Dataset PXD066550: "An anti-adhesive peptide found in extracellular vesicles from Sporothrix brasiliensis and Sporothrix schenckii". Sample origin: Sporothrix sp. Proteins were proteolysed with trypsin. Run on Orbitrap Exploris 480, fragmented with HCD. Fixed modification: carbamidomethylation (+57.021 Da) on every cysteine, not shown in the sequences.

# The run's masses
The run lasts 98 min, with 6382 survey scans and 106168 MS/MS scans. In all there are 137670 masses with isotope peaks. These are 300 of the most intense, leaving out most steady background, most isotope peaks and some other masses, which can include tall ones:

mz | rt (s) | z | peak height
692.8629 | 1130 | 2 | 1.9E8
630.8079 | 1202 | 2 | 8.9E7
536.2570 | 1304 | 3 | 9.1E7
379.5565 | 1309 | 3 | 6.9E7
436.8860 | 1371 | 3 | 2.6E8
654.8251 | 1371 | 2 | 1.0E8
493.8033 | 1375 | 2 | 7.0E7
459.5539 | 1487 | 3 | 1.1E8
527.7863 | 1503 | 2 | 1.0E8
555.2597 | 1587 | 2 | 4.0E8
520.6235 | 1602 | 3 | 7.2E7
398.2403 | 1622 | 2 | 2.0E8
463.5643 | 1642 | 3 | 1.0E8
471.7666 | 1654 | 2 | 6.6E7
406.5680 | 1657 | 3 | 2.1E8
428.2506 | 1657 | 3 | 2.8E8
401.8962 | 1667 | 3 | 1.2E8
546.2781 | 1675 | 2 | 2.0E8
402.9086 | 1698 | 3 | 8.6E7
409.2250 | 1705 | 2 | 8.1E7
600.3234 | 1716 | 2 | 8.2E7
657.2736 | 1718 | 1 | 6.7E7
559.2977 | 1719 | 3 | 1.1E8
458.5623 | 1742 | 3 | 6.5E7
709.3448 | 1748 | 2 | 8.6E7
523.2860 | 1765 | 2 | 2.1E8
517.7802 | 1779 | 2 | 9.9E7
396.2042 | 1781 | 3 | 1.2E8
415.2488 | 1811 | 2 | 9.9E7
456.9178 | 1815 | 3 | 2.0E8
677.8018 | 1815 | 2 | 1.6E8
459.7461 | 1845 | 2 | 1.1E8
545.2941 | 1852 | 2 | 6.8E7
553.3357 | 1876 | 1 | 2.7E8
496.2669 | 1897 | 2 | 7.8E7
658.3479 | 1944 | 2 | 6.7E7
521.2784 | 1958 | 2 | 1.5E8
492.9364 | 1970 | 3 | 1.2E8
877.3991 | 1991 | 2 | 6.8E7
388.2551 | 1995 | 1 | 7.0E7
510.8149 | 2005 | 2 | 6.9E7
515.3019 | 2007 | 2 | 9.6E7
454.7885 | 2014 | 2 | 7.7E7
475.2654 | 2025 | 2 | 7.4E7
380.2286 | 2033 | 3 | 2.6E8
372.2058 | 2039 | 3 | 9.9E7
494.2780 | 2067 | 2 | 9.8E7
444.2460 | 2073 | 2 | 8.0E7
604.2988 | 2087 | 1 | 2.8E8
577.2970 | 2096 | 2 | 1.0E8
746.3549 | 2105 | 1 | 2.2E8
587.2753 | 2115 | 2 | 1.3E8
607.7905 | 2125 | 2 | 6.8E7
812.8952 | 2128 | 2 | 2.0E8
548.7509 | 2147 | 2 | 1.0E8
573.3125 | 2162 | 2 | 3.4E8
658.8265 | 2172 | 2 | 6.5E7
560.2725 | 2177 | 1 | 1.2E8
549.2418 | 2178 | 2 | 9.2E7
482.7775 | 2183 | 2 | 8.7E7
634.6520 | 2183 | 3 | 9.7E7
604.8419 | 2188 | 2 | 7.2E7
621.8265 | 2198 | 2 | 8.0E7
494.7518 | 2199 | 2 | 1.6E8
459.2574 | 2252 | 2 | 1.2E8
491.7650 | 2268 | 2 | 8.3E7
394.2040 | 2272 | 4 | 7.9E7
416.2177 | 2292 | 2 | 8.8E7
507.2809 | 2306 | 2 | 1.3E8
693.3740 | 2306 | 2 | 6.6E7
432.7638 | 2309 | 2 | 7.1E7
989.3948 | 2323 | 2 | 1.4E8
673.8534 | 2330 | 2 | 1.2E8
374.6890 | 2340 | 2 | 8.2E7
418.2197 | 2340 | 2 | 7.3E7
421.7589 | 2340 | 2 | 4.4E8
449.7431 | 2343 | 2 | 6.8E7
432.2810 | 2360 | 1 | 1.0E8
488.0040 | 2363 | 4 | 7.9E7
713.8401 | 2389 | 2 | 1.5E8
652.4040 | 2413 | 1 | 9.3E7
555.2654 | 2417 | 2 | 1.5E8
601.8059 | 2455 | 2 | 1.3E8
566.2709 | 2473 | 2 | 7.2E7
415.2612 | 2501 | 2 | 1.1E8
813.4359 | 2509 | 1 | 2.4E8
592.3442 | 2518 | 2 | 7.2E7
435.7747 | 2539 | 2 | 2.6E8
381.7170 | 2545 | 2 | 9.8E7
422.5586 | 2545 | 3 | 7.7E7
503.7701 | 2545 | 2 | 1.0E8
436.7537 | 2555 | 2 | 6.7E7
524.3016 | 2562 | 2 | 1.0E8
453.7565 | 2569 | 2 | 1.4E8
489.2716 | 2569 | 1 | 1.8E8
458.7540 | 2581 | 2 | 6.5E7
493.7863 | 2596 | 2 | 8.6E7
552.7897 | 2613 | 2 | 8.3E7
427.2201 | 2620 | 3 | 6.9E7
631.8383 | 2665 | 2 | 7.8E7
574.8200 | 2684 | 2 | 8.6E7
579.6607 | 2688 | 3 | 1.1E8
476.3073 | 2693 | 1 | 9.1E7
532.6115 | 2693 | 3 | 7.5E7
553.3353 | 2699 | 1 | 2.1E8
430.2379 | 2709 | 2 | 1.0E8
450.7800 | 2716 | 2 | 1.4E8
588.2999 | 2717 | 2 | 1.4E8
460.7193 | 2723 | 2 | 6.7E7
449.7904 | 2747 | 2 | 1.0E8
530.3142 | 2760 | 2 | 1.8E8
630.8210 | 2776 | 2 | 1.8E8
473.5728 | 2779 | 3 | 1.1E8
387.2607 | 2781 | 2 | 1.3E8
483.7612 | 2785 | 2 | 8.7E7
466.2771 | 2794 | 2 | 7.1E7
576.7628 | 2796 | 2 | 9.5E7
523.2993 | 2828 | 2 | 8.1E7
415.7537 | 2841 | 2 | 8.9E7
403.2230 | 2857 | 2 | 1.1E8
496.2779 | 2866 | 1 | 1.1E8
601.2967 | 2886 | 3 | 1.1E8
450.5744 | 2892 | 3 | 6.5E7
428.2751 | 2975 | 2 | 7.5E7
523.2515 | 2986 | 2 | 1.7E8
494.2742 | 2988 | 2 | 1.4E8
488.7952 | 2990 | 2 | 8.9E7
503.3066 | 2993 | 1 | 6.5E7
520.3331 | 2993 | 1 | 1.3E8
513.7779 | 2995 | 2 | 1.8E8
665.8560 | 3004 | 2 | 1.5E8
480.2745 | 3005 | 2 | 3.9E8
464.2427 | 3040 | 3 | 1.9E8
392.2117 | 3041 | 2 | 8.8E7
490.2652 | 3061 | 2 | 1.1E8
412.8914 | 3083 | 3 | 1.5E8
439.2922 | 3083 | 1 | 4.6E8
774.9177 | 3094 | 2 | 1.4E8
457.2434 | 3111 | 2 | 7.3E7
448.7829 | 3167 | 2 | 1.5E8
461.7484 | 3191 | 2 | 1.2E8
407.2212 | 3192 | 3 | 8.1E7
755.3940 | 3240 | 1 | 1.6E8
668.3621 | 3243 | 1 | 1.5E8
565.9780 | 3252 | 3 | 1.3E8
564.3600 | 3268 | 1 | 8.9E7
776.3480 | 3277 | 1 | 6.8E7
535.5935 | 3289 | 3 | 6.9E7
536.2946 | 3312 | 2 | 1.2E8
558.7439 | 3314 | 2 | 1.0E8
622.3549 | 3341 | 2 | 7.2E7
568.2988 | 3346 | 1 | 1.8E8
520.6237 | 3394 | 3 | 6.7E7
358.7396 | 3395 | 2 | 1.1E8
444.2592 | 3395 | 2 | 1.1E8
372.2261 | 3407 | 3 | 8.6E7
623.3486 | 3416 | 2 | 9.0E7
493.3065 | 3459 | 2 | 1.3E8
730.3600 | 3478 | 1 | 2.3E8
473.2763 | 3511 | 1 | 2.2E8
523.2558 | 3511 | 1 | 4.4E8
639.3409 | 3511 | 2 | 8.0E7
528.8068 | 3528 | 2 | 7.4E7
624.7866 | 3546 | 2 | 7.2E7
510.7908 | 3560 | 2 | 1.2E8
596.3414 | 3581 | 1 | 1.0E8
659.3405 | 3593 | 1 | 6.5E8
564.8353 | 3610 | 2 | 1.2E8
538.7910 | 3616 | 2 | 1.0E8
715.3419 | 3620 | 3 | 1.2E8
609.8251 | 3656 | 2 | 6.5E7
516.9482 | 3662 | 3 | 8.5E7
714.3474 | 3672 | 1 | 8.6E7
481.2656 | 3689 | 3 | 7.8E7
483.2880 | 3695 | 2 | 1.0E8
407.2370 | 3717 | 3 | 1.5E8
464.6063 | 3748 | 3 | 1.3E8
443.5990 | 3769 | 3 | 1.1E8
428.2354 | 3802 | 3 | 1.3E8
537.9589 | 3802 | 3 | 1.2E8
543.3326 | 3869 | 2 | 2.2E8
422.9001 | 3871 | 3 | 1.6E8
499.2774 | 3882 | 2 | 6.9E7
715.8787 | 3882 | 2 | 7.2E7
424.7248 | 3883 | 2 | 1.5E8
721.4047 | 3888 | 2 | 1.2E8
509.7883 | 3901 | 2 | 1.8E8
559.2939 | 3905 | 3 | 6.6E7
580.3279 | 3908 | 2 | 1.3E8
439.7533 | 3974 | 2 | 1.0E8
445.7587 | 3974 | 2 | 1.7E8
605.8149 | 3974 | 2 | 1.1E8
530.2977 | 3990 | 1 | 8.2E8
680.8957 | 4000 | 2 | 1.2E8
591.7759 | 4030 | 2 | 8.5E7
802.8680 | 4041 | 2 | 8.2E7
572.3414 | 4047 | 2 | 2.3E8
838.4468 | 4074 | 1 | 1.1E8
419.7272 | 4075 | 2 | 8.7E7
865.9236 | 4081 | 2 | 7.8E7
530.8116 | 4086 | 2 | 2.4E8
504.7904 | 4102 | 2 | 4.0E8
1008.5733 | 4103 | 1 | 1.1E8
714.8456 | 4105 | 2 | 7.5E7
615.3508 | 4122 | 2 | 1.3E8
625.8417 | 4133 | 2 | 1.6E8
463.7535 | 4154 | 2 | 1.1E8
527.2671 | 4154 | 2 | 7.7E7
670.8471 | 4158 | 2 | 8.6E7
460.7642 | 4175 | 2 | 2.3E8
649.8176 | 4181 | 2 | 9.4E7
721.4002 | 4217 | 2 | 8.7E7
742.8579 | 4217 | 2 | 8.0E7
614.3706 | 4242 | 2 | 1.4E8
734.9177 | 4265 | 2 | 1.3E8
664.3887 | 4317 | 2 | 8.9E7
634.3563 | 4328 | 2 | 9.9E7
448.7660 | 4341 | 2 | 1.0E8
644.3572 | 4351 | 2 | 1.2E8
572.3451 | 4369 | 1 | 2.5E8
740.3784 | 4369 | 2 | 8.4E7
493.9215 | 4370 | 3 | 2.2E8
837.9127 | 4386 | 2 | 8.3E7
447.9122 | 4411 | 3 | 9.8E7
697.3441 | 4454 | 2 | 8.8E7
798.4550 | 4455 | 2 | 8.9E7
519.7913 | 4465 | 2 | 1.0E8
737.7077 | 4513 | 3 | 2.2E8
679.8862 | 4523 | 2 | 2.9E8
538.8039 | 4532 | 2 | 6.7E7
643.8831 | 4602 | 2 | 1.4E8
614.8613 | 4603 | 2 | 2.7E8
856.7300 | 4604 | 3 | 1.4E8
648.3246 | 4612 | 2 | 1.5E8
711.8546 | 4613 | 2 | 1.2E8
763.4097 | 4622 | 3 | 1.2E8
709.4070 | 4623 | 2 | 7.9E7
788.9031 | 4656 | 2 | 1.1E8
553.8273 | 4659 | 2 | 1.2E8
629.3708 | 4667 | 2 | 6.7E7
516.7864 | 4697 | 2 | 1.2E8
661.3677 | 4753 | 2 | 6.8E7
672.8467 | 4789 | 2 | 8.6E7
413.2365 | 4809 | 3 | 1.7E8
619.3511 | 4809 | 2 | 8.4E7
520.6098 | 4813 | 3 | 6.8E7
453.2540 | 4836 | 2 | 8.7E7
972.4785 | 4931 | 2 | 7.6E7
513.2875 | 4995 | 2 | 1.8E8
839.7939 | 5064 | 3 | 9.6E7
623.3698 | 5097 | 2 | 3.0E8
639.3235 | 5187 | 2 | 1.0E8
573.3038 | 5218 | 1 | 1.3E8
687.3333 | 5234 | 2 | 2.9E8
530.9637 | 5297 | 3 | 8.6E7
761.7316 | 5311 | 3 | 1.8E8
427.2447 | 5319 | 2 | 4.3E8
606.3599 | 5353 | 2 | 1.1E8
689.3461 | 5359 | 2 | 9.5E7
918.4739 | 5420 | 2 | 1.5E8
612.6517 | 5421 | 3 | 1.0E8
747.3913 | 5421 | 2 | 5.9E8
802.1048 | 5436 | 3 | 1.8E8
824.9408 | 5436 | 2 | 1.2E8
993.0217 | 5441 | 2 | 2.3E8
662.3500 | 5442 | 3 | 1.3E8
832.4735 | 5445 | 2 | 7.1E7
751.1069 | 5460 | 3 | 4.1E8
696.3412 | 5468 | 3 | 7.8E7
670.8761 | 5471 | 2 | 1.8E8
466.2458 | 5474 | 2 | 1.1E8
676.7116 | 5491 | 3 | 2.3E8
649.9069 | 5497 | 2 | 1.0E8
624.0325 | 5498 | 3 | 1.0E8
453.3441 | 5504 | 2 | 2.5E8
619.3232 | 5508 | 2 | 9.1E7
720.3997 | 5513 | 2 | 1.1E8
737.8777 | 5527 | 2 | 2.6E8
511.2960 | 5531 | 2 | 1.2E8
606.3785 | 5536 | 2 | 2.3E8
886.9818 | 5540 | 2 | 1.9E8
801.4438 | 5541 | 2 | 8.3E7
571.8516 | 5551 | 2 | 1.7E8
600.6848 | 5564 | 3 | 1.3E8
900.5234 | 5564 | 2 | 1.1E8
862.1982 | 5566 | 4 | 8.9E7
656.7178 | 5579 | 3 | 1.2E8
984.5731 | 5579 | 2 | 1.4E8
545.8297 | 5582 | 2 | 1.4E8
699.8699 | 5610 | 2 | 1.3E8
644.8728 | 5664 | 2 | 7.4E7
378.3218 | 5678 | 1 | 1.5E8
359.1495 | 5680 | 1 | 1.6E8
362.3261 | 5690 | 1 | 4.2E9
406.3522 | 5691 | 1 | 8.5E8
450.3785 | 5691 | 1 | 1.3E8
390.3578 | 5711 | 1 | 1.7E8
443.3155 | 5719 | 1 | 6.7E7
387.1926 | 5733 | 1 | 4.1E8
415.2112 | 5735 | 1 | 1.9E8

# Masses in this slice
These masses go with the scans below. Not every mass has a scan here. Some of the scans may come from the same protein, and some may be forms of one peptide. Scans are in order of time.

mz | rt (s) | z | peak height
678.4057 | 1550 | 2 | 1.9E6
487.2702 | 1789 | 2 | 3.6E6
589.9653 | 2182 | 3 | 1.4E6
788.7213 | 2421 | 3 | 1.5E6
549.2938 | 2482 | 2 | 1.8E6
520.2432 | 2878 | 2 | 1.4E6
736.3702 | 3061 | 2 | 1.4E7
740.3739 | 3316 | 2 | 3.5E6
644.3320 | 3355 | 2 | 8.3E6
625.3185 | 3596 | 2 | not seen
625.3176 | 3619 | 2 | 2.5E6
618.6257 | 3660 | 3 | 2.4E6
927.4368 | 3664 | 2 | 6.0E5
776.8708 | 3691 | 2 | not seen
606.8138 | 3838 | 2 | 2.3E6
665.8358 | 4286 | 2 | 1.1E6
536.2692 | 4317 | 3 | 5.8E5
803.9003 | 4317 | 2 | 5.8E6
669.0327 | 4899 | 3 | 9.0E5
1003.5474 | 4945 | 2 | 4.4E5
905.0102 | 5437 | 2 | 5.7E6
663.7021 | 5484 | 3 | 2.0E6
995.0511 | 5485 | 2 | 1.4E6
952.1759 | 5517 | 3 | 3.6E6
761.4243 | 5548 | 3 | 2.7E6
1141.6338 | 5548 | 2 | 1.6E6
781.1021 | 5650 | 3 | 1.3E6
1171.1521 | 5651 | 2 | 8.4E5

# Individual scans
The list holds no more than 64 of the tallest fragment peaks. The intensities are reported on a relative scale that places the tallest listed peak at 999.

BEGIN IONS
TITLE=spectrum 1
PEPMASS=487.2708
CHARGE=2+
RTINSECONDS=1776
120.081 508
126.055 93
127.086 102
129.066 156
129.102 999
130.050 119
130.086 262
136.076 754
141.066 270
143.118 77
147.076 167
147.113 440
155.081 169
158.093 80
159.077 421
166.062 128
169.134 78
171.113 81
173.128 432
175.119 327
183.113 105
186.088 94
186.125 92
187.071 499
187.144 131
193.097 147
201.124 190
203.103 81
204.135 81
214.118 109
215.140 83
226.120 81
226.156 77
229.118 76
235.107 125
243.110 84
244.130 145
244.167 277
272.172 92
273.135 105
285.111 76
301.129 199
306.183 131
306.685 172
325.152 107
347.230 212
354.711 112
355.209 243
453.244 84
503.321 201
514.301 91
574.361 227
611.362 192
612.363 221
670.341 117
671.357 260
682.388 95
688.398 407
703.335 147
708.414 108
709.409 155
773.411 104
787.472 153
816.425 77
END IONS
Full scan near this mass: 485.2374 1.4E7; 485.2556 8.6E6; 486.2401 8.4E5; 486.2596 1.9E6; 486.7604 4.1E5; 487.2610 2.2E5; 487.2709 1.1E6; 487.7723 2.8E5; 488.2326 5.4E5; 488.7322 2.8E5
Labelled peaks: {"147.113": "y1", "347.230": "y3", "503.321": "y5", "574.361": "y6", "688.398": "y7", "787.472": "y8", "187.071": "b2", "129.102": "y1-18", "130.086": "y1-17", "159.077": "a2", "226.120": "int. GVS-18", "243.110": "int. NAG", "244.130": "int. GVS"}
ID: GEVNAGVSIK
ID confidence: almost certain, 99%

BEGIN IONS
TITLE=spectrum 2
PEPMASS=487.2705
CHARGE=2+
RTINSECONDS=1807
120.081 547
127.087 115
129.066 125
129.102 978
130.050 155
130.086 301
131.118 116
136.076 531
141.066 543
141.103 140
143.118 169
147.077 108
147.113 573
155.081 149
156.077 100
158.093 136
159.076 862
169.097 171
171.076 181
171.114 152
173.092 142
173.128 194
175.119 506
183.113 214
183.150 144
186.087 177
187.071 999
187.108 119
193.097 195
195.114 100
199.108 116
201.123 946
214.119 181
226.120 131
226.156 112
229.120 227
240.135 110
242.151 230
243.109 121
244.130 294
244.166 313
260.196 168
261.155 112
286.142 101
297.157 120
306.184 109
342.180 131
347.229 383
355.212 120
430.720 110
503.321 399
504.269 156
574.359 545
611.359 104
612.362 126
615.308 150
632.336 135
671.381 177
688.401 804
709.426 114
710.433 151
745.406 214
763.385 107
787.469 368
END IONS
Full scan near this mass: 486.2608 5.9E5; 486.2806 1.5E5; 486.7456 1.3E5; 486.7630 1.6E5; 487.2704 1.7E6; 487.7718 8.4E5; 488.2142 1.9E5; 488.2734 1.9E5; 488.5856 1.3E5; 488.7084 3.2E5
Same precursor as scan 1. The peaks in common include scan 1's b2, y1, y3, y5, y6, y7 and y8.
Labelled peaks: {"147.113": "y1", "260.196": "y2", "347.229": "y3", "503.321": "y5", "574.359": "y6", "688.401": "y7", "787.469": "y8", "187.071": "b2", "286.142": "b3", "129.102": "y1-18", "130.086": "y1-17", "671.381": "y7-17", "159.076": "a2", "226.120": "int. GVS-18", "243.109": "int. NAG", "244.130": "int. GVS", "342.180": "int. VNAG"}
ID: GEVNAGVSIK
ID confidence: almost certain, 99%

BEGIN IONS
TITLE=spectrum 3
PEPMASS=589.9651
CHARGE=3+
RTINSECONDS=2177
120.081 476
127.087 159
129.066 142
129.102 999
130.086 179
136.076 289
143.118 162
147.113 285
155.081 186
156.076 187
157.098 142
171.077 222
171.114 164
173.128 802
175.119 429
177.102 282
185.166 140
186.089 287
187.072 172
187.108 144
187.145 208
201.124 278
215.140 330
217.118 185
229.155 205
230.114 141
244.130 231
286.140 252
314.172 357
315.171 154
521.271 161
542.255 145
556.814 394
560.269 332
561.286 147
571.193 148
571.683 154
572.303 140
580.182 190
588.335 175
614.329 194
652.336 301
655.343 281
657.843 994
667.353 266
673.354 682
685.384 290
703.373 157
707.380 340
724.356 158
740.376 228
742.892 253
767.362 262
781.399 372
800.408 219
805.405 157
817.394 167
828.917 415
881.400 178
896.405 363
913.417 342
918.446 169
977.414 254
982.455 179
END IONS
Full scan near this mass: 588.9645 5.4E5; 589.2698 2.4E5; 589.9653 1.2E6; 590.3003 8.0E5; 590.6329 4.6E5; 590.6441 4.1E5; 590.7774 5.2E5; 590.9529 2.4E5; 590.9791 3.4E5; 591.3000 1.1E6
Labelled peaks: {"147.113": "y1", "652.336": "y6", "767.362": "y7", "881.400": "y8", "982.455": "y9", "655.343": "y12^2+", "230.114": "b5^2+", "560.269": "b6", "673.354": "b7", "129.102": "y1-18", "130.086": "y1-17", "588.335": "y6-64", "542.255": "b6-18"}
ID: SGKGETIITNDGSTM[Oxidation]LK
ID confidence: almost certain, 99%

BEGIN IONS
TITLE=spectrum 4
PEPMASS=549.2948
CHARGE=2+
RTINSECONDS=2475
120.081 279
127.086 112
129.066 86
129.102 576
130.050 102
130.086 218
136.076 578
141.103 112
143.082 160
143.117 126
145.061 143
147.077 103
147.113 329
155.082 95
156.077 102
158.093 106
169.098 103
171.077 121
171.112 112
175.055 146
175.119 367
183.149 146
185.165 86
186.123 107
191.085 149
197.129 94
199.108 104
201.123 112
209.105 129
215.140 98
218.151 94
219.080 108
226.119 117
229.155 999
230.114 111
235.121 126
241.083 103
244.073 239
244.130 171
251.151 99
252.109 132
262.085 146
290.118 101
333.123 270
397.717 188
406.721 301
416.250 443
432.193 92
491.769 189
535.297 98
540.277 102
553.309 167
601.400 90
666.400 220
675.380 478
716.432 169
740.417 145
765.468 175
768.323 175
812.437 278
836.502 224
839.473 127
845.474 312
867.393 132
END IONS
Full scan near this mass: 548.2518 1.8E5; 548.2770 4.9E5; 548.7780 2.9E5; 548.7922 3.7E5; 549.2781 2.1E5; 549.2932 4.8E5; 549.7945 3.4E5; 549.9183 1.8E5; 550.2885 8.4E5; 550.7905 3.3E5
Labelled peaks: {"147.113": "y1", "218.151": "y2", "416.250": "y4", "553.309": "y5", "666.400": "y6", "765.468": "y7", "836.502": "y8", "262.085": "b2", "333.123": "b3", "432.193": "b4", "129.102": "y1-18", "130.086": "y1-17", "201.123": "y2-17", "535.297": "y5-18", "244.073": "b2-18"}
ID: [Carbamyl]-SMAVLHPTAK
ID confidence: highly likely, 90%

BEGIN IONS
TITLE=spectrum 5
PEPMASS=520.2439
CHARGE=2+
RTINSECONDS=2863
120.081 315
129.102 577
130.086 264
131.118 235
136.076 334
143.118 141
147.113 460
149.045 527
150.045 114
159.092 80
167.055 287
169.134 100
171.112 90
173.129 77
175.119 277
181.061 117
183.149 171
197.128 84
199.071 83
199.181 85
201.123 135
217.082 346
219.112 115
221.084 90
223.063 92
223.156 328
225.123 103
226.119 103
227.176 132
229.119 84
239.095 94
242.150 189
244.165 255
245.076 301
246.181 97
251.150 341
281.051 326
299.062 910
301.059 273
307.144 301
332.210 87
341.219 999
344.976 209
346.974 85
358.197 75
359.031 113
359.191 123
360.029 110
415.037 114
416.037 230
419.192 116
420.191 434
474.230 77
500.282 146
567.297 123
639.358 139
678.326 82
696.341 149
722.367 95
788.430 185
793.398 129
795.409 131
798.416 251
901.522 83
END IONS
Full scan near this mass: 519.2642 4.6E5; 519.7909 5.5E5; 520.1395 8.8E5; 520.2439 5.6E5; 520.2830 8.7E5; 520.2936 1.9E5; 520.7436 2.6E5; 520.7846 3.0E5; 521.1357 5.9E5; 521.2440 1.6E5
Labelled peaks: {"147.113": "y1", "307.144": "y2", "567.297": "y4", "696.341": "y5", "795.409": "y6", "245.076": "b2", "129.102": "y1-18", "130.086": "y1-17", "678.326": "y5-18", "217.082": "a2", "120.081": "immonium F"}
ID: DEVEFICK
ID confidence: highly likely, 90%
Probable second peptide in the scan: HLVWDAAVK, 2+, precursor 519.79. Ions: y2 246.181, b2 251.150, b6 722.367, y7 788.430, b7 793.398, y8 901.522

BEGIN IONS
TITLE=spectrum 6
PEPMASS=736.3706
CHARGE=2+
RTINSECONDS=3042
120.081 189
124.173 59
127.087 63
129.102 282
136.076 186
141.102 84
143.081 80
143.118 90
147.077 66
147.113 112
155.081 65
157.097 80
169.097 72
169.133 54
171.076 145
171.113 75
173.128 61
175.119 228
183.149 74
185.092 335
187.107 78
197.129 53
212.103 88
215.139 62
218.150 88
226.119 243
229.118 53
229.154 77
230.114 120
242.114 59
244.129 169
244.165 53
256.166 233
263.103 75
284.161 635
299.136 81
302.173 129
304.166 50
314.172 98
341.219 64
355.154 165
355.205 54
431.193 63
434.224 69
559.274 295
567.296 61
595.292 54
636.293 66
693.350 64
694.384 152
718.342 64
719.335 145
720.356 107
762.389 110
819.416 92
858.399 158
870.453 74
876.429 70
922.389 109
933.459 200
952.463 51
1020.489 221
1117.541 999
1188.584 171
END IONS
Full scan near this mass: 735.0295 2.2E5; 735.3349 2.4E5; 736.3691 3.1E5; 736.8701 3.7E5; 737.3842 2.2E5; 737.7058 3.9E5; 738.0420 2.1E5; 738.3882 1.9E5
Labelled peaks: {"175.119": "y1", "762.389": "y7", "819.416": "y8", "876.429": "y9", "933.459": "y10", "1020.489": "y11", "1117.541": "y12", "559.274": "y12^2+", "1188.584": "y13", "185.092": "b2", "284.161": "b3", "157.097": "a2", "256.166": "a3", "127.087": "int. GP-28", "141.102": "int. AP-28", "143.081": "int. AA", "143.118": "int. AV-28", "155.081": "int. GP", "169.097": "int. AP", "171.113": "int. AV", "212.103": "int. GGP", "242.114": "int. PSG", "299.136": "int. PSN", "120.081": "immonium F"}
ID: [Acetyl]-AAVAPSGGGPSNAAFR
ID confidence: almost certain, 99%

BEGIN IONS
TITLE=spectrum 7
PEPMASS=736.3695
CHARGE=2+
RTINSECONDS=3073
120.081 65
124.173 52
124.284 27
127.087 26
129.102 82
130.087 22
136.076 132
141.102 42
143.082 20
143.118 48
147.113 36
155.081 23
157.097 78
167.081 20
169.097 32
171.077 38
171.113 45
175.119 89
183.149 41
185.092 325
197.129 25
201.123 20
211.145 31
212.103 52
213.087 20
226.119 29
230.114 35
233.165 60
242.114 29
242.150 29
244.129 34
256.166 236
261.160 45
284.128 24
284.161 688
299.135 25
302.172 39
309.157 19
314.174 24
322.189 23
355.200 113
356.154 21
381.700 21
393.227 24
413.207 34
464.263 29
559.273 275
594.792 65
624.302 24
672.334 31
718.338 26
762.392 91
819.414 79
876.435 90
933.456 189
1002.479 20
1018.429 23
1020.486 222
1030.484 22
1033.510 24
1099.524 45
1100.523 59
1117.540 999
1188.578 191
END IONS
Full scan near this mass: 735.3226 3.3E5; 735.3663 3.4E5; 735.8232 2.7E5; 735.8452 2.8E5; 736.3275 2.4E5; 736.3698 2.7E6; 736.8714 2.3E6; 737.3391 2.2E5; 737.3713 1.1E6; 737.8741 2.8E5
The same precursor as scan 6. Recurring here: that scan's y7, y8, y9, y10, y11, y12, y12^2+ and y13.
Labelled peaks: {"175.119": "y1", "322.189": "y2", "393.227": "y3", "464.263": "y4", "762.392": "y7", "819.414": "y8", "876.435": "y9", "933.456": "y10", "1020.486": "y11", "1117.540": "y12", "559.273": "y12^2+", "1188.578": "y13", "594.792": "y13^2+", "185.092": "b2", "284.161": "b3", "355.200": "b4", "1002.479": "y11-18", "1099.524": "y12-18", "1100.523": "y12-17", "167.081": "b2-18", "157.097": "a2", "256.166": "a3", "127.087": "int. GP-28", "141.102": "int. AP-28", "143.082": "int. AA", "143.118": "int. AV-28", "155.081": "int. GP", "169.097": "int. AP", "171.113": "int. AV", "212.103": "int. GGP", "242.114": "int. PSG", "242.150": "int. AVA", "299.135": "int. PSN", "120.081": "immonium F"}
ID: [Acetyl]-AAVAPSGGGPSNAAFR
ID confidence: almost certain, 99%

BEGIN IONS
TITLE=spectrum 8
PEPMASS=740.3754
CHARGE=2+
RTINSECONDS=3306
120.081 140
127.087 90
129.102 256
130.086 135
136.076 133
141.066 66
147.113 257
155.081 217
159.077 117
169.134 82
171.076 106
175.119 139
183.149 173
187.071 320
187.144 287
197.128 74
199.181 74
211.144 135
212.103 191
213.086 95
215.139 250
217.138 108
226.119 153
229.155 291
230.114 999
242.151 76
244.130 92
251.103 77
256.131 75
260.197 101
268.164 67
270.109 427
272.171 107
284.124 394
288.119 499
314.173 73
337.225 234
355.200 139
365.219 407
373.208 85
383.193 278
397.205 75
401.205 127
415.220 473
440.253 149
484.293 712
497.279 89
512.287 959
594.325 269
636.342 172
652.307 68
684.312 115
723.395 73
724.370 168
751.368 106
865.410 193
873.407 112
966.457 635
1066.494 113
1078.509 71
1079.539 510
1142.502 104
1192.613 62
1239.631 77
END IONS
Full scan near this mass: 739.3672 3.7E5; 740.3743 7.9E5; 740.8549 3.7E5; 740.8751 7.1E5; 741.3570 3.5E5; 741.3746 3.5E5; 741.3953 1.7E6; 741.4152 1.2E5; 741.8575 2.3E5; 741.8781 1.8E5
Labelled peaks: {"147.113": "y1", "260.197": "y2", "636.342": "y6", "751.368": "y7", "865.410": "y8", "966.457": "y9", "1079.539": "y10", "187.071": "b2", "288.119": "b3", "401.205": "b4", "129.102": "y1-18", "130.086": "y1-17", "270.109": "b3-18", "383.193": "b4-18", "159.077": "a2", "373.208": "a4"}
ID: GETIITNDGSTMLK
ID confidence: almost certain, 99%

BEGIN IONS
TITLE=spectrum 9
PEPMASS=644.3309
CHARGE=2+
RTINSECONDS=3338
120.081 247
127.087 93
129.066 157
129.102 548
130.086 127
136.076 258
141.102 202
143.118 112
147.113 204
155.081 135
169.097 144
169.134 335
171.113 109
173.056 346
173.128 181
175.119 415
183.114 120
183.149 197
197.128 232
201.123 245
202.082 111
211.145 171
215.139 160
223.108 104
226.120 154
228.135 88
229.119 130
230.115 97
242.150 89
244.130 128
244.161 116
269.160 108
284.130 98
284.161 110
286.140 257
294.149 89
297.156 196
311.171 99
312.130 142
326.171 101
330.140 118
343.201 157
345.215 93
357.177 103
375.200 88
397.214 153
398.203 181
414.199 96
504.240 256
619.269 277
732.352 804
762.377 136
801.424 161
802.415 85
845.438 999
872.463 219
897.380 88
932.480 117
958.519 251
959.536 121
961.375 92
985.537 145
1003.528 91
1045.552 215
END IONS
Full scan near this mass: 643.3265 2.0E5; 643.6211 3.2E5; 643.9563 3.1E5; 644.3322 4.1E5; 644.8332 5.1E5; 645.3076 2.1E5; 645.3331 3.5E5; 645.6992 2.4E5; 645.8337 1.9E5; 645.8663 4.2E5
Labelled peaks: {"175.119": "y1", "375.200": "y3", "504.240": "y4", "619.269": "y5", "732.352": "y6", "845.438": "y7", "958.519": "y8", "1045.552": "y9", "129.066": "b2", "330.140": "b4", "312.130": "b4-18"}
ID: GANSLILDEAER
ID confidence: almost certain, 99%

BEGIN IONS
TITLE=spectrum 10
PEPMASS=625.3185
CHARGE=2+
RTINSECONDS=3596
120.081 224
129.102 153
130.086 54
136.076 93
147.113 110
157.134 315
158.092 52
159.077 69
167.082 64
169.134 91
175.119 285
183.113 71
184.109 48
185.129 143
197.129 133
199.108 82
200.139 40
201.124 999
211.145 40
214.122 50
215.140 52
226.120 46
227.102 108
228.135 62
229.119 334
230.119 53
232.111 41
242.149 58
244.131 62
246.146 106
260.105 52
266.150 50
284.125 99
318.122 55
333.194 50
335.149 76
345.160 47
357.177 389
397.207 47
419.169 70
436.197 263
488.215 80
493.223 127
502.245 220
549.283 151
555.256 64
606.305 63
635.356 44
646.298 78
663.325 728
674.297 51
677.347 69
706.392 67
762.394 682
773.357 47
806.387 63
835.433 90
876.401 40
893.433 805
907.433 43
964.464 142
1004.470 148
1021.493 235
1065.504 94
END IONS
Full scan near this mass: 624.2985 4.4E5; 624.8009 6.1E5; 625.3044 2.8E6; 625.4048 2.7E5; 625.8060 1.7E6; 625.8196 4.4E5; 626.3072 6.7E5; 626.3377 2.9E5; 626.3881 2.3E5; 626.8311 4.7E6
Labelled peaks: {"147.113": "y1", "333.194": "y2", "493.223": "y3", "606.305": "y4", "677.347": "y5", "806.387": "y6", "907.433": "y7", "964.464": "y8", "1065.504": "y9", "185.129": "b2", "129.102": "y1-18", "130.086": "y1-17", "157.134": "a2"}
ID: ALTGTEAICWK
ID confidence: highly likely, 90%
Probable second peptide in the scan: DLQMVNITCR, 2+, precursor 625.30. Ions: y1 175.119, b2 229.119, y2 335.149, b3 357.177, y3 436.197, b4 488.215, y4 549.283, y5 663.325, y6 762.394, y7 893.433, y8 1021.493

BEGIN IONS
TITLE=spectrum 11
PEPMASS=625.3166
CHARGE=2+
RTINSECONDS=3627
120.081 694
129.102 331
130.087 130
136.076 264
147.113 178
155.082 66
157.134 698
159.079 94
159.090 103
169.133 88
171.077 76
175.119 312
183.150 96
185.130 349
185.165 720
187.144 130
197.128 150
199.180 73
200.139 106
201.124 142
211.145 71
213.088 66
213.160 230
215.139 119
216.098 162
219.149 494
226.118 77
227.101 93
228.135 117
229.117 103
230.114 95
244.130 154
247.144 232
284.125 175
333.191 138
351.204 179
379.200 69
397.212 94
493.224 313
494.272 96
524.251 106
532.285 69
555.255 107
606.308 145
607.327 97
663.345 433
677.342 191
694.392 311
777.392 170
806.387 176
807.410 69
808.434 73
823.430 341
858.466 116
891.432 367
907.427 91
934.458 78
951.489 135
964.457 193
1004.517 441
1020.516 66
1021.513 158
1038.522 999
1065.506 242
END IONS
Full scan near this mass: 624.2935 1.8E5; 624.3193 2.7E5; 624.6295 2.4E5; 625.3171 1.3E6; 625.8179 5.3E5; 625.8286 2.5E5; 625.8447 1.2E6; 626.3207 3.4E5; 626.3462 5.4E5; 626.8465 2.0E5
Same precursor as scan 10. Shared peaks include that scan's y2, y3, y4, y5, y6, y7, y8 and y9.
Labelled peaks: {"147.113": "y1", "333.191": "y2", "493.224": "y3", "606.308": "y4", "677.342": "y5", "806.387": "y6", "907.427": "y7", "964.457": "y8", "1065.506": "y9", "185.130": "b2", "129.102": "y1-18", "130.087": "y1-17", "524.251": "y9-18^2+", "157.134": "a2", "159.090": "immonium W"}
ID: ALTGTEAICWK
ID confidence: almost certain, 99%
Probable second peptide in the scan: VISQESLTAFR, 2+, precursor 625.84. Ions: y1 175.119, b2 213.160, y4 494.272, y6 694.392, y7 823.430, y8 951.489, y9 1038.522

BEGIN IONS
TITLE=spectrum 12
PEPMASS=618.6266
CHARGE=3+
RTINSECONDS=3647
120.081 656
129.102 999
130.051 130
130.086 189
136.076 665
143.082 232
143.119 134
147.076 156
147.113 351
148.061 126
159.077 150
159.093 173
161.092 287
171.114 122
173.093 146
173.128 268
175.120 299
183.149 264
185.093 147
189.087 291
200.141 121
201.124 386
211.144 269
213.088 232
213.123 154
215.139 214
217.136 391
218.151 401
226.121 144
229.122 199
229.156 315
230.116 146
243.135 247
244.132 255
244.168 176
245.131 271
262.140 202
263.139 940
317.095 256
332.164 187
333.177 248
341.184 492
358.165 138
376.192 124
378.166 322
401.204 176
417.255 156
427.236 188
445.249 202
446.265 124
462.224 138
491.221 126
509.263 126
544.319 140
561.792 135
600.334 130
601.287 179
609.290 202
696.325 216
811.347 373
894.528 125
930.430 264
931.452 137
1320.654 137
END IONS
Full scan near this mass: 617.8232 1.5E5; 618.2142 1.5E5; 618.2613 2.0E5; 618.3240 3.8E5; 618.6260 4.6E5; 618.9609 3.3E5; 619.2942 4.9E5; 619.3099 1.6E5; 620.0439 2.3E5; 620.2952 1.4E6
Labelled peaks: {"147.113": "y1", "262.140": "y2", "462.224": "y4", "609.290": "y5", "696.325": "y6", "811.347": "y7", "189.087": "b2", "930.430": "b9", "129.102": "y1-18", "130.086": "y1-17", "244.132": "y2-18", "161.092": "a2", "120.081": "immonium F"}
ID: STGCKPIADIDSFAEDK
ID confidence: almost certain, 99%

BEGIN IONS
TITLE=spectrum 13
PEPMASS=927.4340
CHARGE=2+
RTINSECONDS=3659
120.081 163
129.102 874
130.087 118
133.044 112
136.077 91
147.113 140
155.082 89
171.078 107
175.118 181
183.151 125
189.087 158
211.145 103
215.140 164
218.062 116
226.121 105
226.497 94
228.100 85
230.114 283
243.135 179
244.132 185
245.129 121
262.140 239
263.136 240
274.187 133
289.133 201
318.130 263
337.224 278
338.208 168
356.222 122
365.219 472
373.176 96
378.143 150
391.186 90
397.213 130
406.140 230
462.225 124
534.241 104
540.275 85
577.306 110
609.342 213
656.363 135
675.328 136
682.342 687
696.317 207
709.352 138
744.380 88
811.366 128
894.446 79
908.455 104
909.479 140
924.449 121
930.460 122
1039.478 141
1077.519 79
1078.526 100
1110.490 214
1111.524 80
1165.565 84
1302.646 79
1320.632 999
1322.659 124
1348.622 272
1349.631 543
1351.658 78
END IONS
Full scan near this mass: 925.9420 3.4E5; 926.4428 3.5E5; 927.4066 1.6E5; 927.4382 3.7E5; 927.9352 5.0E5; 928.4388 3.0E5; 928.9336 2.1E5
Same neutral mass as scan 12, at another charge and at about the same time. Recurring here: scan 12's b2, y1, y2, y4 and y6.
Labelled peaks: {"147.113": "y1", "262.140": "y2", "391.186": "y3", "462.225": "y4", "696.317": "y6", "924.449": "y8", "1039.478": "y9", "1110.490": "y10", "1320.632": "y12", "189.087": "b2", "406.140": "b4", "534.241": "b5", "744.380": "b7", "129.102": "y1-18", "130.087": "y1-17", "244.132": "y2-18", "373.176": "y3-18", "1302.646": "y12-18", "171.078": "b2-18", "228.100": "b3-18", "378.143": "a4", "120.081": "immonium F", "133.044": "immonium C(cam)"}
ID: STGCKPIADIDSFAEDK
ID confidence: almost certain, 99%

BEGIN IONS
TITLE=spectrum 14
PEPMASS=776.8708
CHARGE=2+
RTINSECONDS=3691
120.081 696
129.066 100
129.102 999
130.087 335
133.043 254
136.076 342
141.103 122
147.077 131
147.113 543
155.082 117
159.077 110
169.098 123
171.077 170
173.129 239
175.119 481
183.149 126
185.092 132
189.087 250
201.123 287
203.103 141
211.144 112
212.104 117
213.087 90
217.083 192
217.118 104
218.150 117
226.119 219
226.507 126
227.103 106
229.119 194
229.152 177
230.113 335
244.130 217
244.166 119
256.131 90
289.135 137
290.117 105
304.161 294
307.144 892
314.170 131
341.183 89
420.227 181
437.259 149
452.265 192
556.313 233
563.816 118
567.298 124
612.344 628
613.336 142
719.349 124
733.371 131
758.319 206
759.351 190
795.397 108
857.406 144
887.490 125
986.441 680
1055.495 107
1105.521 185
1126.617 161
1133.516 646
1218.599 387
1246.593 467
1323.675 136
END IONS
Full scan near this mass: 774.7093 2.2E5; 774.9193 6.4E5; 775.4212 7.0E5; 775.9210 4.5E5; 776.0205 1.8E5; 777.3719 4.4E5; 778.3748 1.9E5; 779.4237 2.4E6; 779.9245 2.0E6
Against scan 5, the neutral mass is about 513.25 Da heavier. The peaks in common include that scan's y1, y2, y4 and y6. Shifted by that mass: scan 5's b2 to 758.319 (b6 here).
Labelled peaks: {"147.113": "y1", "307.144": "y2", "420.227": "y3", "567.298": "y4", "795.397": "y6", "719.349": "y11^2+", "229.119": "b2", "758.319": "b6", "857.406": "b7", "986.441": "b8", "1133.516": "b9", "1246.593": "b10", "129.102": "y1-18", "130.087": "y1-17", "289.135": "y2-18", "290.117": "y2-17", "201.123": "a2", "1105.521": "a9", "1218.599": "a10", "120.081": "immonium F", "133.043": "immonium C(cam)"}
ID: DIERDEVEFICK
ID confidence: almost certain, 99%

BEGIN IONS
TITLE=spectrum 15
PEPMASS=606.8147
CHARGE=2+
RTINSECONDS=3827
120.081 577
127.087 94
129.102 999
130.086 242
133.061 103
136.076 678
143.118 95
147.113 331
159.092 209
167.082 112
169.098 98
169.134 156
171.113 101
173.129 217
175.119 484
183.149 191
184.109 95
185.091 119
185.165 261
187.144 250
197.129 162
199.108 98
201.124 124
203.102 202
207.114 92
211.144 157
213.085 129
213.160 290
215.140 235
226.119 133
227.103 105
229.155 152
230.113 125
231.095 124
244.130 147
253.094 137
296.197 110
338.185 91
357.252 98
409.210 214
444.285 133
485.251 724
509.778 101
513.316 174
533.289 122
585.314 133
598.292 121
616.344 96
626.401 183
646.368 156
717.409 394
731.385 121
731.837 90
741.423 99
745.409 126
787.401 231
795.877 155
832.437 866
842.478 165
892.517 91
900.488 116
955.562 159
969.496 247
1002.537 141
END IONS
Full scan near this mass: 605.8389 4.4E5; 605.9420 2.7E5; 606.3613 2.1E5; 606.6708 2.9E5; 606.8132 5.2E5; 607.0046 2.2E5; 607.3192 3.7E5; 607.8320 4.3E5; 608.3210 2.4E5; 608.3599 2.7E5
Labelled peaks: {"175.119": "y1", "533.289": "y4", "646.368": "y5", "717.409": "y6", "832.437": "y7", "969.496": "y8", "485.251": "y8^2+", "244.130": "b2", "226.119": "b2-18"}
ID: [Carbamyl]-SLHDALCVVR
ID confidence: highly likely, 85%

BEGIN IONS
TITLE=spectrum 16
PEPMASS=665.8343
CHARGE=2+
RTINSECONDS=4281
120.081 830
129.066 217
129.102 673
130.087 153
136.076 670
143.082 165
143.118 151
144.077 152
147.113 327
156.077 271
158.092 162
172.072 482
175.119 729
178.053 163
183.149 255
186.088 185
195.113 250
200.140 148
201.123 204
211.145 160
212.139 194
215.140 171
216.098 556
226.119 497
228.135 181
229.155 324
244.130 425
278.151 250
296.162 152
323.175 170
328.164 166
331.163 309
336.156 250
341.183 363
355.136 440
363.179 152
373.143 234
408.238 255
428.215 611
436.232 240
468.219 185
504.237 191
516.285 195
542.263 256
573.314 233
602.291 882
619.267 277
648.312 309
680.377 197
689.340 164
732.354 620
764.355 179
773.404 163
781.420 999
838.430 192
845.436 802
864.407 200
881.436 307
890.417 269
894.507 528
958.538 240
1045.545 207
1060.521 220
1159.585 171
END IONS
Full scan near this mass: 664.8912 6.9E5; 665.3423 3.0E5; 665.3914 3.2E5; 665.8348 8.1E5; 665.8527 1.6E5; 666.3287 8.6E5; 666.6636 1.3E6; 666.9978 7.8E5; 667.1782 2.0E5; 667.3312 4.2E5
Relative to scan 9, the neutral mass is about 43.01 Da heavier. Recurring here: that scan's y1, y4, y5, y6, y7, y8 and y9. Moved by the same mass: scan 9's b2 to 172.072, b4 to 373.143.
Labelled peaks: {"175.119": "y1", "504.237": "y4", "619.267": "y5", "732.354": "y6", "845.436": "y7", "958.538": "y8", "1045.545": "y9", "1159.585": "y10", "172.072": "b2", "373.143": "b4", "158.092": "y1-17", "355.136": "b4-18", "468.219": "b5-18", "144.077": "a2"}
ID: [Carbamyl]-GANSLILDEAER
ID confidence: highly likely, 85%

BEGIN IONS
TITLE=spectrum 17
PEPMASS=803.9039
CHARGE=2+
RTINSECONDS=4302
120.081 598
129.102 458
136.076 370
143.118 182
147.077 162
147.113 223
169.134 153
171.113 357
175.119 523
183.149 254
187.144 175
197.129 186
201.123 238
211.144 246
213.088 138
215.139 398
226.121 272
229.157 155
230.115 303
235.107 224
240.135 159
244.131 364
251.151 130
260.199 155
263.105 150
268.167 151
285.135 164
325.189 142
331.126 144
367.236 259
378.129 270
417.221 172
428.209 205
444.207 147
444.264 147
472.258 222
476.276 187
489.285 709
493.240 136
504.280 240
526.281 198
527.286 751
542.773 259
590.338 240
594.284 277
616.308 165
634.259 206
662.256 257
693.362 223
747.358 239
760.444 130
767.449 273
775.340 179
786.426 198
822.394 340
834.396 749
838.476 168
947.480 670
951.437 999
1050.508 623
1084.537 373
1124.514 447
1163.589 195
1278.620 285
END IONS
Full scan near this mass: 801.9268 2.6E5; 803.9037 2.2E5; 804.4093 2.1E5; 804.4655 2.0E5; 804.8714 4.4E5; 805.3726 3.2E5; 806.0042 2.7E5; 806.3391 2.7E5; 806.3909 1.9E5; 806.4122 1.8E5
Labelled peaks: {"175.119": "y1", "493.240": "y5", "594.284": "y6", "822.394": "y8", "951.437": "y9", "1050.508": "y10", "1163.589": "y11", "1278.620": "y12", "747.358": "y15^2+", "171.113": "b2", "444.207": "b5", "240.135": "b3-18", "143.118": "a2", "331.126": "int. GSAD"}
ID: LGSADLVEEVTSSGSR
ID confidence: almost certain, 99%

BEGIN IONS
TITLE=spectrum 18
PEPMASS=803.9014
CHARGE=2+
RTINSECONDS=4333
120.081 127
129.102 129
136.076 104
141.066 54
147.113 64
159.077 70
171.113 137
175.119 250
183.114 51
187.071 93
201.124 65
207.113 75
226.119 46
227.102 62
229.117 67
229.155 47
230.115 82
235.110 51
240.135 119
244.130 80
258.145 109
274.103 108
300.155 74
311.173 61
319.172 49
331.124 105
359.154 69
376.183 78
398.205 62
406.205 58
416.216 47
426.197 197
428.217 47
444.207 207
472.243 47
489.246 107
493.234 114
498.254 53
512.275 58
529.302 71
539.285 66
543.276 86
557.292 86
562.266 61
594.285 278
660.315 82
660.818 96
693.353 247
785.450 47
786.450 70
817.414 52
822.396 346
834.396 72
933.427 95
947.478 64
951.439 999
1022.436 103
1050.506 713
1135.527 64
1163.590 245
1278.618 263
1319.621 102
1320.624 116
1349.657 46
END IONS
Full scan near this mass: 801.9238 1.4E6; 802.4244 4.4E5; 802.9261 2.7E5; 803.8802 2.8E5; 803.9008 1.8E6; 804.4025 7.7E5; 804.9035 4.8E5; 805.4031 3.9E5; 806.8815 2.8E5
Same precursor as scan 17. The peaks in common include scan 17's y1, y5, y6, y8, y9, y10, y11 and y12.
Labelled peaks: {"175.119": "y1", "319.172": "y3", "406.205": "y4", "493.234": "y5", "594.285": "y6", "693.353": "y7", "822.396": "y8", "951.439": "y9", "1050.506": "y10", "1163.590": "y11", "1278.618": "y12", "1349.657": "y13", "171.113": "b2", "258.145": "b3", "444.207": "b5", "557.292": "b6", "933.427": "y9-18", "240.135": "b3-18", "311.173": "b4-18", "426.197": "b5-18", "539.285": "b6-18", "416.216": "a5", "529.302": "a6", "141.066": "int. SA-18", "159.077": "int. SA", "183.114": "int. VT-18", "187.071": "int. AD", "201.124": "int. VT", "229.117": "int. DL", "274.103": "int. SAD", "300.155": "int. ADL", "331.124": "int. GSAD"}
ID: LGSADLVEEVTSSGSR
ID confidence: almost certain, 99%

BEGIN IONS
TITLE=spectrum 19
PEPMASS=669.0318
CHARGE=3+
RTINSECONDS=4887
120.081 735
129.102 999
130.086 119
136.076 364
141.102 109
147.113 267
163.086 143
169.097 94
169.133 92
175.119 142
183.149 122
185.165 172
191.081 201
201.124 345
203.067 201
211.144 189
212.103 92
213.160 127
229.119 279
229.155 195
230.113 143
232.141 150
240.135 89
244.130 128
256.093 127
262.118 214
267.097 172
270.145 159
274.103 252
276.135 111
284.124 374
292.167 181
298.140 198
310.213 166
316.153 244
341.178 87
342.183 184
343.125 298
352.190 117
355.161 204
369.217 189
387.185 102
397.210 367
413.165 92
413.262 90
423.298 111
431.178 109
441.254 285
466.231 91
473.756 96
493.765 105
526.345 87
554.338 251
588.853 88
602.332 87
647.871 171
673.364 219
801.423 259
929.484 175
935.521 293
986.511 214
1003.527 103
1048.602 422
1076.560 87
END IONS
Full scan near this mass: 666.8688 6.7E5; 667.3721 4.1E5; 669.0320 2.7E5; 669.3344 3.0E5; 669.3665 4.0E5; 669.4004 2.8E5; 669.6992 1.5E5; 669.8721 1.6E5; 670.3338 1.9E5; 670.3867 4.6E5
Labelled peaks: {"147.113": "y1", "473.756": "y9^2+", "1003.527": "y10", "213.160": "b2", "129.102": "y1-18", "130.086": "y1-17", "201.124": "y4-17^2+", "929.484": "y9-17", "986.511": "y10-17", "185.165": "a2", "136.076": "immonium Y"}
ID: IVSQYANLLGPM[Oxidation]AVNAVTK
ID confidence: about even, 60%

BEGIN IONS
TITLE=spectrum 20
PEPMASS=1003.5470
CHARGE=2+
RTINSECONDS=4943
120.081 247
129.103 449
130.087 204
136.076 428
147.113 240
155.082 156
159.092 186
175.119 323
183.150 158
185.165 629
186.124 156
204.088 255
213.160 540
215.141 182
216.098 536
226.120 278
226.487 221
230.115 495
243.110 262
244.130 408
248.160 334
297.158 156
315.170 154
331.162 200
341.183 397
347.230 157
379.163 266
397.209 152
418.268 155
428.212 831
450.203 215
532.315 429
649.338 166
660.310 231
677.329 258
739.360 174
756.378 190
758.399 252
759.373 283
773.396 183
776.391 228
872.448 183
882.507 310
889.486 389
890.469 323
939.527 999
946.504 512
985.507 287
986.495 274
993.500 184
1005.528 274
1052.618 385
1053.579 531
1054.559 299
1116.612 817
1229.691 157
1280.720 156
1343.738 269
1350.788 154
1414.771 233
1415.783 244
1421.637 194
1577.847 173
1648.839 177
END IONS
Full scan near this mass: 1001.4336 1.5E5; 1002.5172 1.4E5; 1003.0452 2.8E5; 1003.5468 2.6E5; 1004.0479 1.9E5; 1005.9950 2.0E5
Labelled peaks: {"147.113": "y1", "248.160": "y2", "347.230": "y3", "418.268": "y4", "532.315": "y5", "946.504": "y9", "1116.612": "y11", "1229.691": "y12", "1343.738": "y13", "1414.771": "y14", "1577.847": "y15", "213.160": "b2", "776.391": "b7", "889.486": "b8", "129.103": "y1-18", "130.087": "y1-17", "882.507": "y9-64", "939.527": "y10-64", "985.507": "y10-18", "986.495": "y10-17", "1052.618": "y11-64", "759.373": "b7-17", "872.448": "b8-17", "185.165": "a2", "297.158": "int. VSQ-18", "315.170": "int. VSQ", "379.163": "int. SQY", "450.203": "int. SQYA", "136.076": "immonium Y", "1415.783": "y14 isotope"}
ID: IVSQYANLLGPM[Oxidation]AVNAVTK picked at isotope +1
ID confidence: almost certain, 98%

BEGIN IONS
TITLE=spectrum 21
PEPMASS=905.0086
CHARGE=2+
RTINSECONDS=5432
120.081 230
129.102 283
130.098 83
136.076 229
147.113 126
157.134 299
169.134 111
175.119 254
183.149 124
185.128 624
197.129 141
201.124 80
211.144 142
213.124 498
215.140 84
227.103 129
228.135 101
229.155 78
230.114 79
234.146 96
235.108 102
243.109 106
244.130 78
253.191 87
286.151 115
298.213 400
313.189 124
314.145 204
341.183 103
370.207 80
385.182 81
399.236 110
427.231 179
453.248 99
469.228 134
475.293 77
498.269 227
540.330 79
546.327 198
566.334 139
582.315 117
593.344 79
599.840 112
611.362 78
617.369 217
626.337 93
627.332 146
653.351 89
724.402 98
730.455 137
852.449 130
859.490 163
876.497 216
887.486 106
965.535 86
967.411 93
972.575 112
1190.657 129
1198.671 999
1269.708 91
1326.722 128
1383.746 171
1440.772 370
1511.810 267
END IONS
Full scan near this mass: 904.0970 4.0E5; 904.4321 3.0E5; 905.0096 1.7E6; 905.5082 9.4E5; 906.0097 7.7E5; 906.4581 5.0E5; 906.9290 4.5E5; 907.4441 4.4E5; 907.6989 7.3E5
Labelled peaks: {"147.113": "y1", "234.146": "y2", "475.293": "y4", "546.327": "y5", "617.369": "y6", "730.455": "y7", "859.490": "y8", "972.575": "y9", "1198.671": "y11", "599.840": "y11^2+", "1269.708": "y12", "1326.722": "y13", "1383.746": "y14", "1440.772": "y15", "1511.810": "y16", "185.128": "b2", "298.213": "b3", "129.102": "y1-18", "593.344": "b8-18", "157.134": "a2", "201.124": "int. LS", "227.103": "int. PE", "243.109": "int. AGGG", "313.189": "int. AQL", "469.228": "int. PEIE", "582.315": "int. PEIEI", "653.351": "int. PEIEIA"}
ID: ALIAGGGAPEIEIAAQLSK
ID confidence: almost certain, 99%

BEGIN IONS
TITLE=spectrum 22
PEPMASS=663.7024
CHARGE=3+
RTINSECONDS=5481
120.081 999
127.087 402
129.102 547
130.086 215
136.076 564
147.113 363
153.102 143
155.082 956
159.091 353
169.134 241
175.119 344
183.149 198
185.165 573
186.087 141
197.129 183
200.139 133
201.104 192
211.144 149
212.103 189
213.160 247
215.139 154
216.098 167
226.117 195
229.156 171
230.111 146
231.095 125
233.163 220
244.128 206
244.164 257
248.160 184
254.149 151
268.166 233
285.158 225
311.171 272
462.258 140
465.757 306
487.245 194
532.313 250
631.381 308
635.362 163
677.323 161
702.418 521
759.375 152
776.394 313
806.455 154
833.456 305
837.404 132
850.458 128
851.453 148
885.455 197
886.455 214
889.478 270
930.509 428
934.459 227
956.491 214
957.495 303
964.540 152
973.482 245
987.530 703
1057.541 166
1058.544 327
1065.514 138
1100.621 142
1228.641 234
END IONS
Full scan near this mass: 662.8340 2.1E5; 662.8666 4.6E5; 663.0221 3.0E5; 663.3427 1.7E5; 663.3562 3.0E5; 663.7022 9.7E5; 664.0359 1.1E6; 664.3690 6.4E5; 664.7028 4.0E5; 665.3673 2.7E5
Labelled peaks: {"147.113": "y1", "248.160": "y2", "532.313": "y5", "631.381": "y6", "702.418": "y7", "833.456": "y8", "930.509": "y9", "465.757": "y9^2+", "987.530": "y10", "1100.621": "y11", "213.160": "b2", "776.394": "b7", "889.478": "b8", "129.102": "y1-18", "130.086": "y1-17", "759.375": "b7-17", "185.165": "a2", "268.166": "int. LGP", "285.158": "int. AVN", "136.076": "immonium Y"}
ID: IVSQYANLLGPMAVNAVTK
ID confidence: almost certain, 99%

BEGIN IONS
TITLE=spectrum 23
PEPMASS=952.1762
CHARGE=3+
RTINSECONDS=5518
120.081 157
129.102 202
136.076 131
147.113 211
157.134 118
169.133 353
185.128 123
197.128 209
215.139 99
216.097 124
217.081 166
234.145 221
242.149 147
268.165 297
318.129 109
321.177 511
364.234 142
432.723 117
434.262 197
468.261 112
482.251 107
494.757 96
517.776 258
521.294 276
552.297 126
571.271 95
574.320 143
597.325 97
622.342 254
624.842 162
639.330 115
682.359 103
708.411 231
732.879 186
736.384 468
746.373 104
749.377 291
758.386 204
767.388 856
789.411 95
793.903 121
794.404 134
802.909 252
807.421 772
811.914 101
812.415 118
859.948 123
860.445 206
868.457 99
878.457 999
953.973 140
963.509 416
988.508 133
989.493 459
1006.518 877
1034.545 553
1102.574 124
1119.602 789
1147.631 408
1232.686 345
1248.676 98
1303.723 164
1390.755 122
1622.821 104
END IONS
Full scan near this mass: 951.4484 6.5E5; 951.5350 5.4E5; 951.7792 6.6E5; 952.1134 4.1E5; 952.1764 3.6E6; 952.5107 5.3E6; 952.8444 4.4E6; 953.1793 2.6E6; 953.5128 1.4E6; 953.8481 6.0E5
Labelled peaks: {"147.113": "y1", "234.145": "y2", "321.177": "y3", "434.262": "y4", "521.294": "y5", "622.342": "y6", "736.384": "y7", "807.421": "y8", "878.457": "y9", "1006.518": "y10", "1119.602": "y11", "1232.686": "y12", "1303.723": "y13", "1390.755": "y14", "364.234": "b3", "552.297": "b5", "639.330": "b6", "767.388": "b7", "432.723": "b8^2+", "963.509": "b9", "1034.545": "b10", "517.776": "b10^2+", "1147.631": "b11", "574.320": "b11^2+", "1248.676": "b12", "624.842": "b12^2+", "682.359": "b13^2+", "732.879": "b14^2+", "1622.821": "b16", "811.914": "b16^2+", "868.457": "b17^2+", "129.102": "y1-18", "789.411": "y8-18", "860.445": "y9-18", "988.508": "y10-18", "989.493": "y10-17", "494.757": "y10-18^2+", "1102.574": "y11-17", "749.377": "b7-18", "802.909": "b16-18^2+", "859.948": "b17-17^2+", "157.134": "int. AL-28", "169.133": "int. PV-28", "185.128": "int. AL", "197.128": "int. PV", "215.139": "int. LT", "216.097": "int. SQ", "217.081": "int. TD", "242.149": "int. LQ", "268.165": "int. PVA", "318.129": "int. TDT", "597.325": "int. PVALTD", "812.415": "b16^2+ isotope"}
ID: ILHGMSQPVALTDTSALLQAANTSLSSK
ID confidence: almost certain, 99%

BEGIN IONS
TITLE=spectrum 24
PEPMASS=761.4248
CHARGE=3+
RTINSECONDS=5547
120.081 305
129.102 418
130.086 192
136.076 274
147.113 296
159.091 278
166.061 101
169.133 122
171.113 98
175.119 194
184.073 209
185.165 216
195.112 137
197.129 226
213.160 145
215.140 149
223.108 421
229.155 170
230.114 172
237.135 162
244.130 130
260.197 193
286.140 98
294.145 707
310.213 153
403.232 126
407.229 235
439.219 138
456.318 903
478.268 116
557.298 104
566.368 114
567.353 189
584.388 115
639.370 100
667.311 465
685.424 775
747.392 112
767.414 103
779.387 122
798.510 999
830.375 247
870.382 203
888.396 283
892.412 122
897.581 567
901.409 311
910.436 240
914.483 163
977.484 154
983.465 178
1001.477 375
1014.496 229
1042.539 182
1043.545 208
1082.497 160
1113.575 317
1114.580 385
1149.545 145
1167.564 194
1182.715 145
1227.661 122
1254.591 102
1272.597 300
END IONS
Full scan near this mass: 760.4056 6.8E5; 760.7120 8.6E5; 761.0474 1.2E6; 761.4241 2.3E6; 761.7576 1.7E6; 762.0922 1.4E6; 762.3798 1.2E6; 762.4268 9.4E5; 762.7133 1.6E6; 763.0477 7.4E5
Labelled peaks: {"147.113": "y1", "260.197": "y2", "456.318": "y4", "685.424": "y6", "798.510": "y7", "897.581": "y8", "1182.715": "y11", "557.298": "b6", "888.396": "b9", "1001.477": "b10", "1272.597": "b13", "130.086": "y1-17", "567.353": "y5-17", "870.382": "b9-18", "983.465": "b10-18", "1254.591": "b13-18", "129.102": "a2", "169.133": "int. PV-28", "171.113": "int. GL", "185.165": "int. LV-28", "197.129": "int. PV", "213.160": "int. LV", "215.140": "int. TI", "230.114": "int. TQ", "286.140": "int. DGL", "310.213": "int. PVL"}
ID: VGGTIEDSELVDGLVLTQPVLK
ID confidence: almost certain, 99%

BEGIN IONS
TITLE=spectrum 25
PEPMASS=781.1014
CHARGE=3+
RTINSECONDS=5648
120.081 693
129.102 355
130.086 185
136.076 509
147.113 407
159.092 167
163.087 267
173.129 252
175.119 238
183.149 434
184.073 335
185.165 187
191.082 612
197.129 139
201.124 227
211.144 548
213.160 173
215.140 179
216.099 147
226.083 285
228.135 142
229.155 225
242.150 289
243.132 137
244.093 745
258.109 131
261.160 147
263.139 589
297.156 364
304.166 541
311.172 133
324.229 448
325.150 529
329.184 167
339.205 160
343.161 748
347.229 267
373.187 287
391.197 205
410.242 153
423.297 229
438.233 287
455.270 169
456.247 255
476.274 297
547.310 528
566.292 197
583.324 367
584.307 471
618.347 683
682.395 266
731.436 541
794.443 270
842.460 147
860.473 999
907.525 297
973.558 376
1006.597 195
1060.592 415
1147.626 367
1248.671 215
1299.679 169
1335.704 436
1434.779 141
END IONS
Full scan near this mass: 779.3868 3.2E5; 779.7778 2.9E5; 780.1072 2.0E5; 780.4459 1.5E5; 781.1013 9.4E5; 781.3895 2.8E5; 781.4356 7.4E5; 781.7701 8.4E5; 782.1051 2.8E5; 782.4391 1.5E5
Labelled peaks: {"147.113": "y1", "347.229": "y3", "476.274": "y4", "547.310": "y5", "618.347": "y6", "731.436": "y7", "860.473": "y8", "973.558": "y9", "1060.592": "y10", "1147.626": "y11", "1248.671": "y12", "1335.704": "y13", "1434.779": "y14", "244.093": "b2", "343.161": "b3", "456.247": "b4", "584.307": "b5", "794.443": "b7", "907.525": "b8", "1006.597": "b9", "129.102": "y1-18", "130.086": "y1-17", "229.155": "y2-17", "842.460": "y8-18", "226.083": "b2-18", "325.150": "b3-18", "438.233": "b4-18", "566.292": "b5-18", "216.099": "a2", "173.129": "int. SI-28", "183.149": "int. PL-28", "185.165": "int. VL-28", "201.124": "int. SI", "211.144": "int. PL", "213.160": "int. VL", "242.150": "int. LQ", "324.229": "int. PLL", "339.205": "int. LQP", "423.297": "int. PLLV"}
ID: ENVLQPLLVSTSSIELAAETVK
ID confidence: almost certain, 99%

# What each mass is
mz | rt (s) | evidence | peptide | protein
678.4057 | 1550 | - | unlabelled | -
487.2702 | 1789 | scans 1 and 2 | GEVNAGVSIK | CCT4
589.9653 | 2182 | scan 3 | SGKGETIITNDGSTM[Oxidation]LK | CCT4
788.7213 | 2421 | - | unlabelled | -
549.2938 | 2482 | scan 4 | [Carbamyl]-SMAVLHPTAK | CCT4
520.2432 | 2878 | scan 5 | DEVEFICK | CCT4
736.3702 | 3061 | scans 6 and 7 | [Acetyl]-AAVAPSGGGPSNAAFR | CCT4
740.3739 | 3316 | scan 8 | GETIITNDGSTMLK | CCT4
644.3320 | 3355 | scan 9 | GANSLILDEAER | CCT4
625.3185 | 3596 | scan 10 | ALTGTEAICWK | CCT4
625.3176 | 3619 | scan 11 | ALTGTEAICWK | CCT4
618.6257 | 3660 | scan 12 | STGCKPIADIDSFAEDK | CCT4
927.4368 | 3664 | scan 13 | STGCKPIADIDSFAEDK | CCT4
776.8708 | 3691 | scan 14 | DIERDEVEFICK | CCT4
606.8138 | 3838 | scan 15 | [Carbamyl]-SLHDALCVVR | CCT4
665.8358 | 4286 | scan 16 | [Carbamyl]-GANSLILDEAER | CCT4
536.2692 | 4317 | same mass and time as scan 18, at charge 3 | LGSADLVEEVTSSGSR | CCT4
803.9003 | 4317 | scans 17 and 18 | LGSADLVEEVTSSGSR | CCT4
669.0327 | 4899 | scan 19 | IVSQYANLLGPM[Oxidation]AVNAVTK (uncertain) | CCT4, if the peptide is right
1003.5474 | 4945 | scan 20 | IVSQYANLLGPM[Oxidation]AVNAVTK picked at isotope +1 | CCT4
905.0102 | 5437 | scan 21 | ALIAGGGAPEIEIAAQLSK | CCT4
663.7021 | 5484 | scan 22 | IVSQYANLLGPMAVNAVTK | CCT4
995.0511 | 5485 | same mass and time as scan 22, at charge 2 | IVSQYANLLGPMAVNAVTK | CCT4
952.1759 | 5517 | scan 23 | ILHGMSQPVALTDTSALLQAANTSLSSK | CCT4
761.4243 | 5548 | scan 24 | VGGTIEDSELVDGLVLTQPVLK | CCT4
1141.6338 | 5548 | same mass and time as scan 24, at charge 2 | VGGTIEDSELVDGLVLTQPVLK | CCT4
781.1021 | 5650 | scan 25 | ENVLQPLLVSTSSIELAAETVK | CCT4
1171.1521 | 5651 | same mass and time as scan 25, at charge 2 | ENVLQPLLVSTSSIELAAETVK | CCT4

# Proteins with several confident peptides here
- Scans 1, 2, 3, 4, 5, 6, 7, 8, 9, 10, 11, 12, 13, 14, 15, 16, 17, 18, 20, 21, 22, 23, 24 and 25: 17 peptides of T-complex protein 1 subunit delta (CCT4, A0ABP0BR69, Sporothrix eucalyptigena). These scans cover residues 2-17, 55-81, 139-185, 206-227, 321-365, 405-426, 433-451, 455-465, 500-509 and 520-541 of its 553 residues. Scan 19 may belong here too.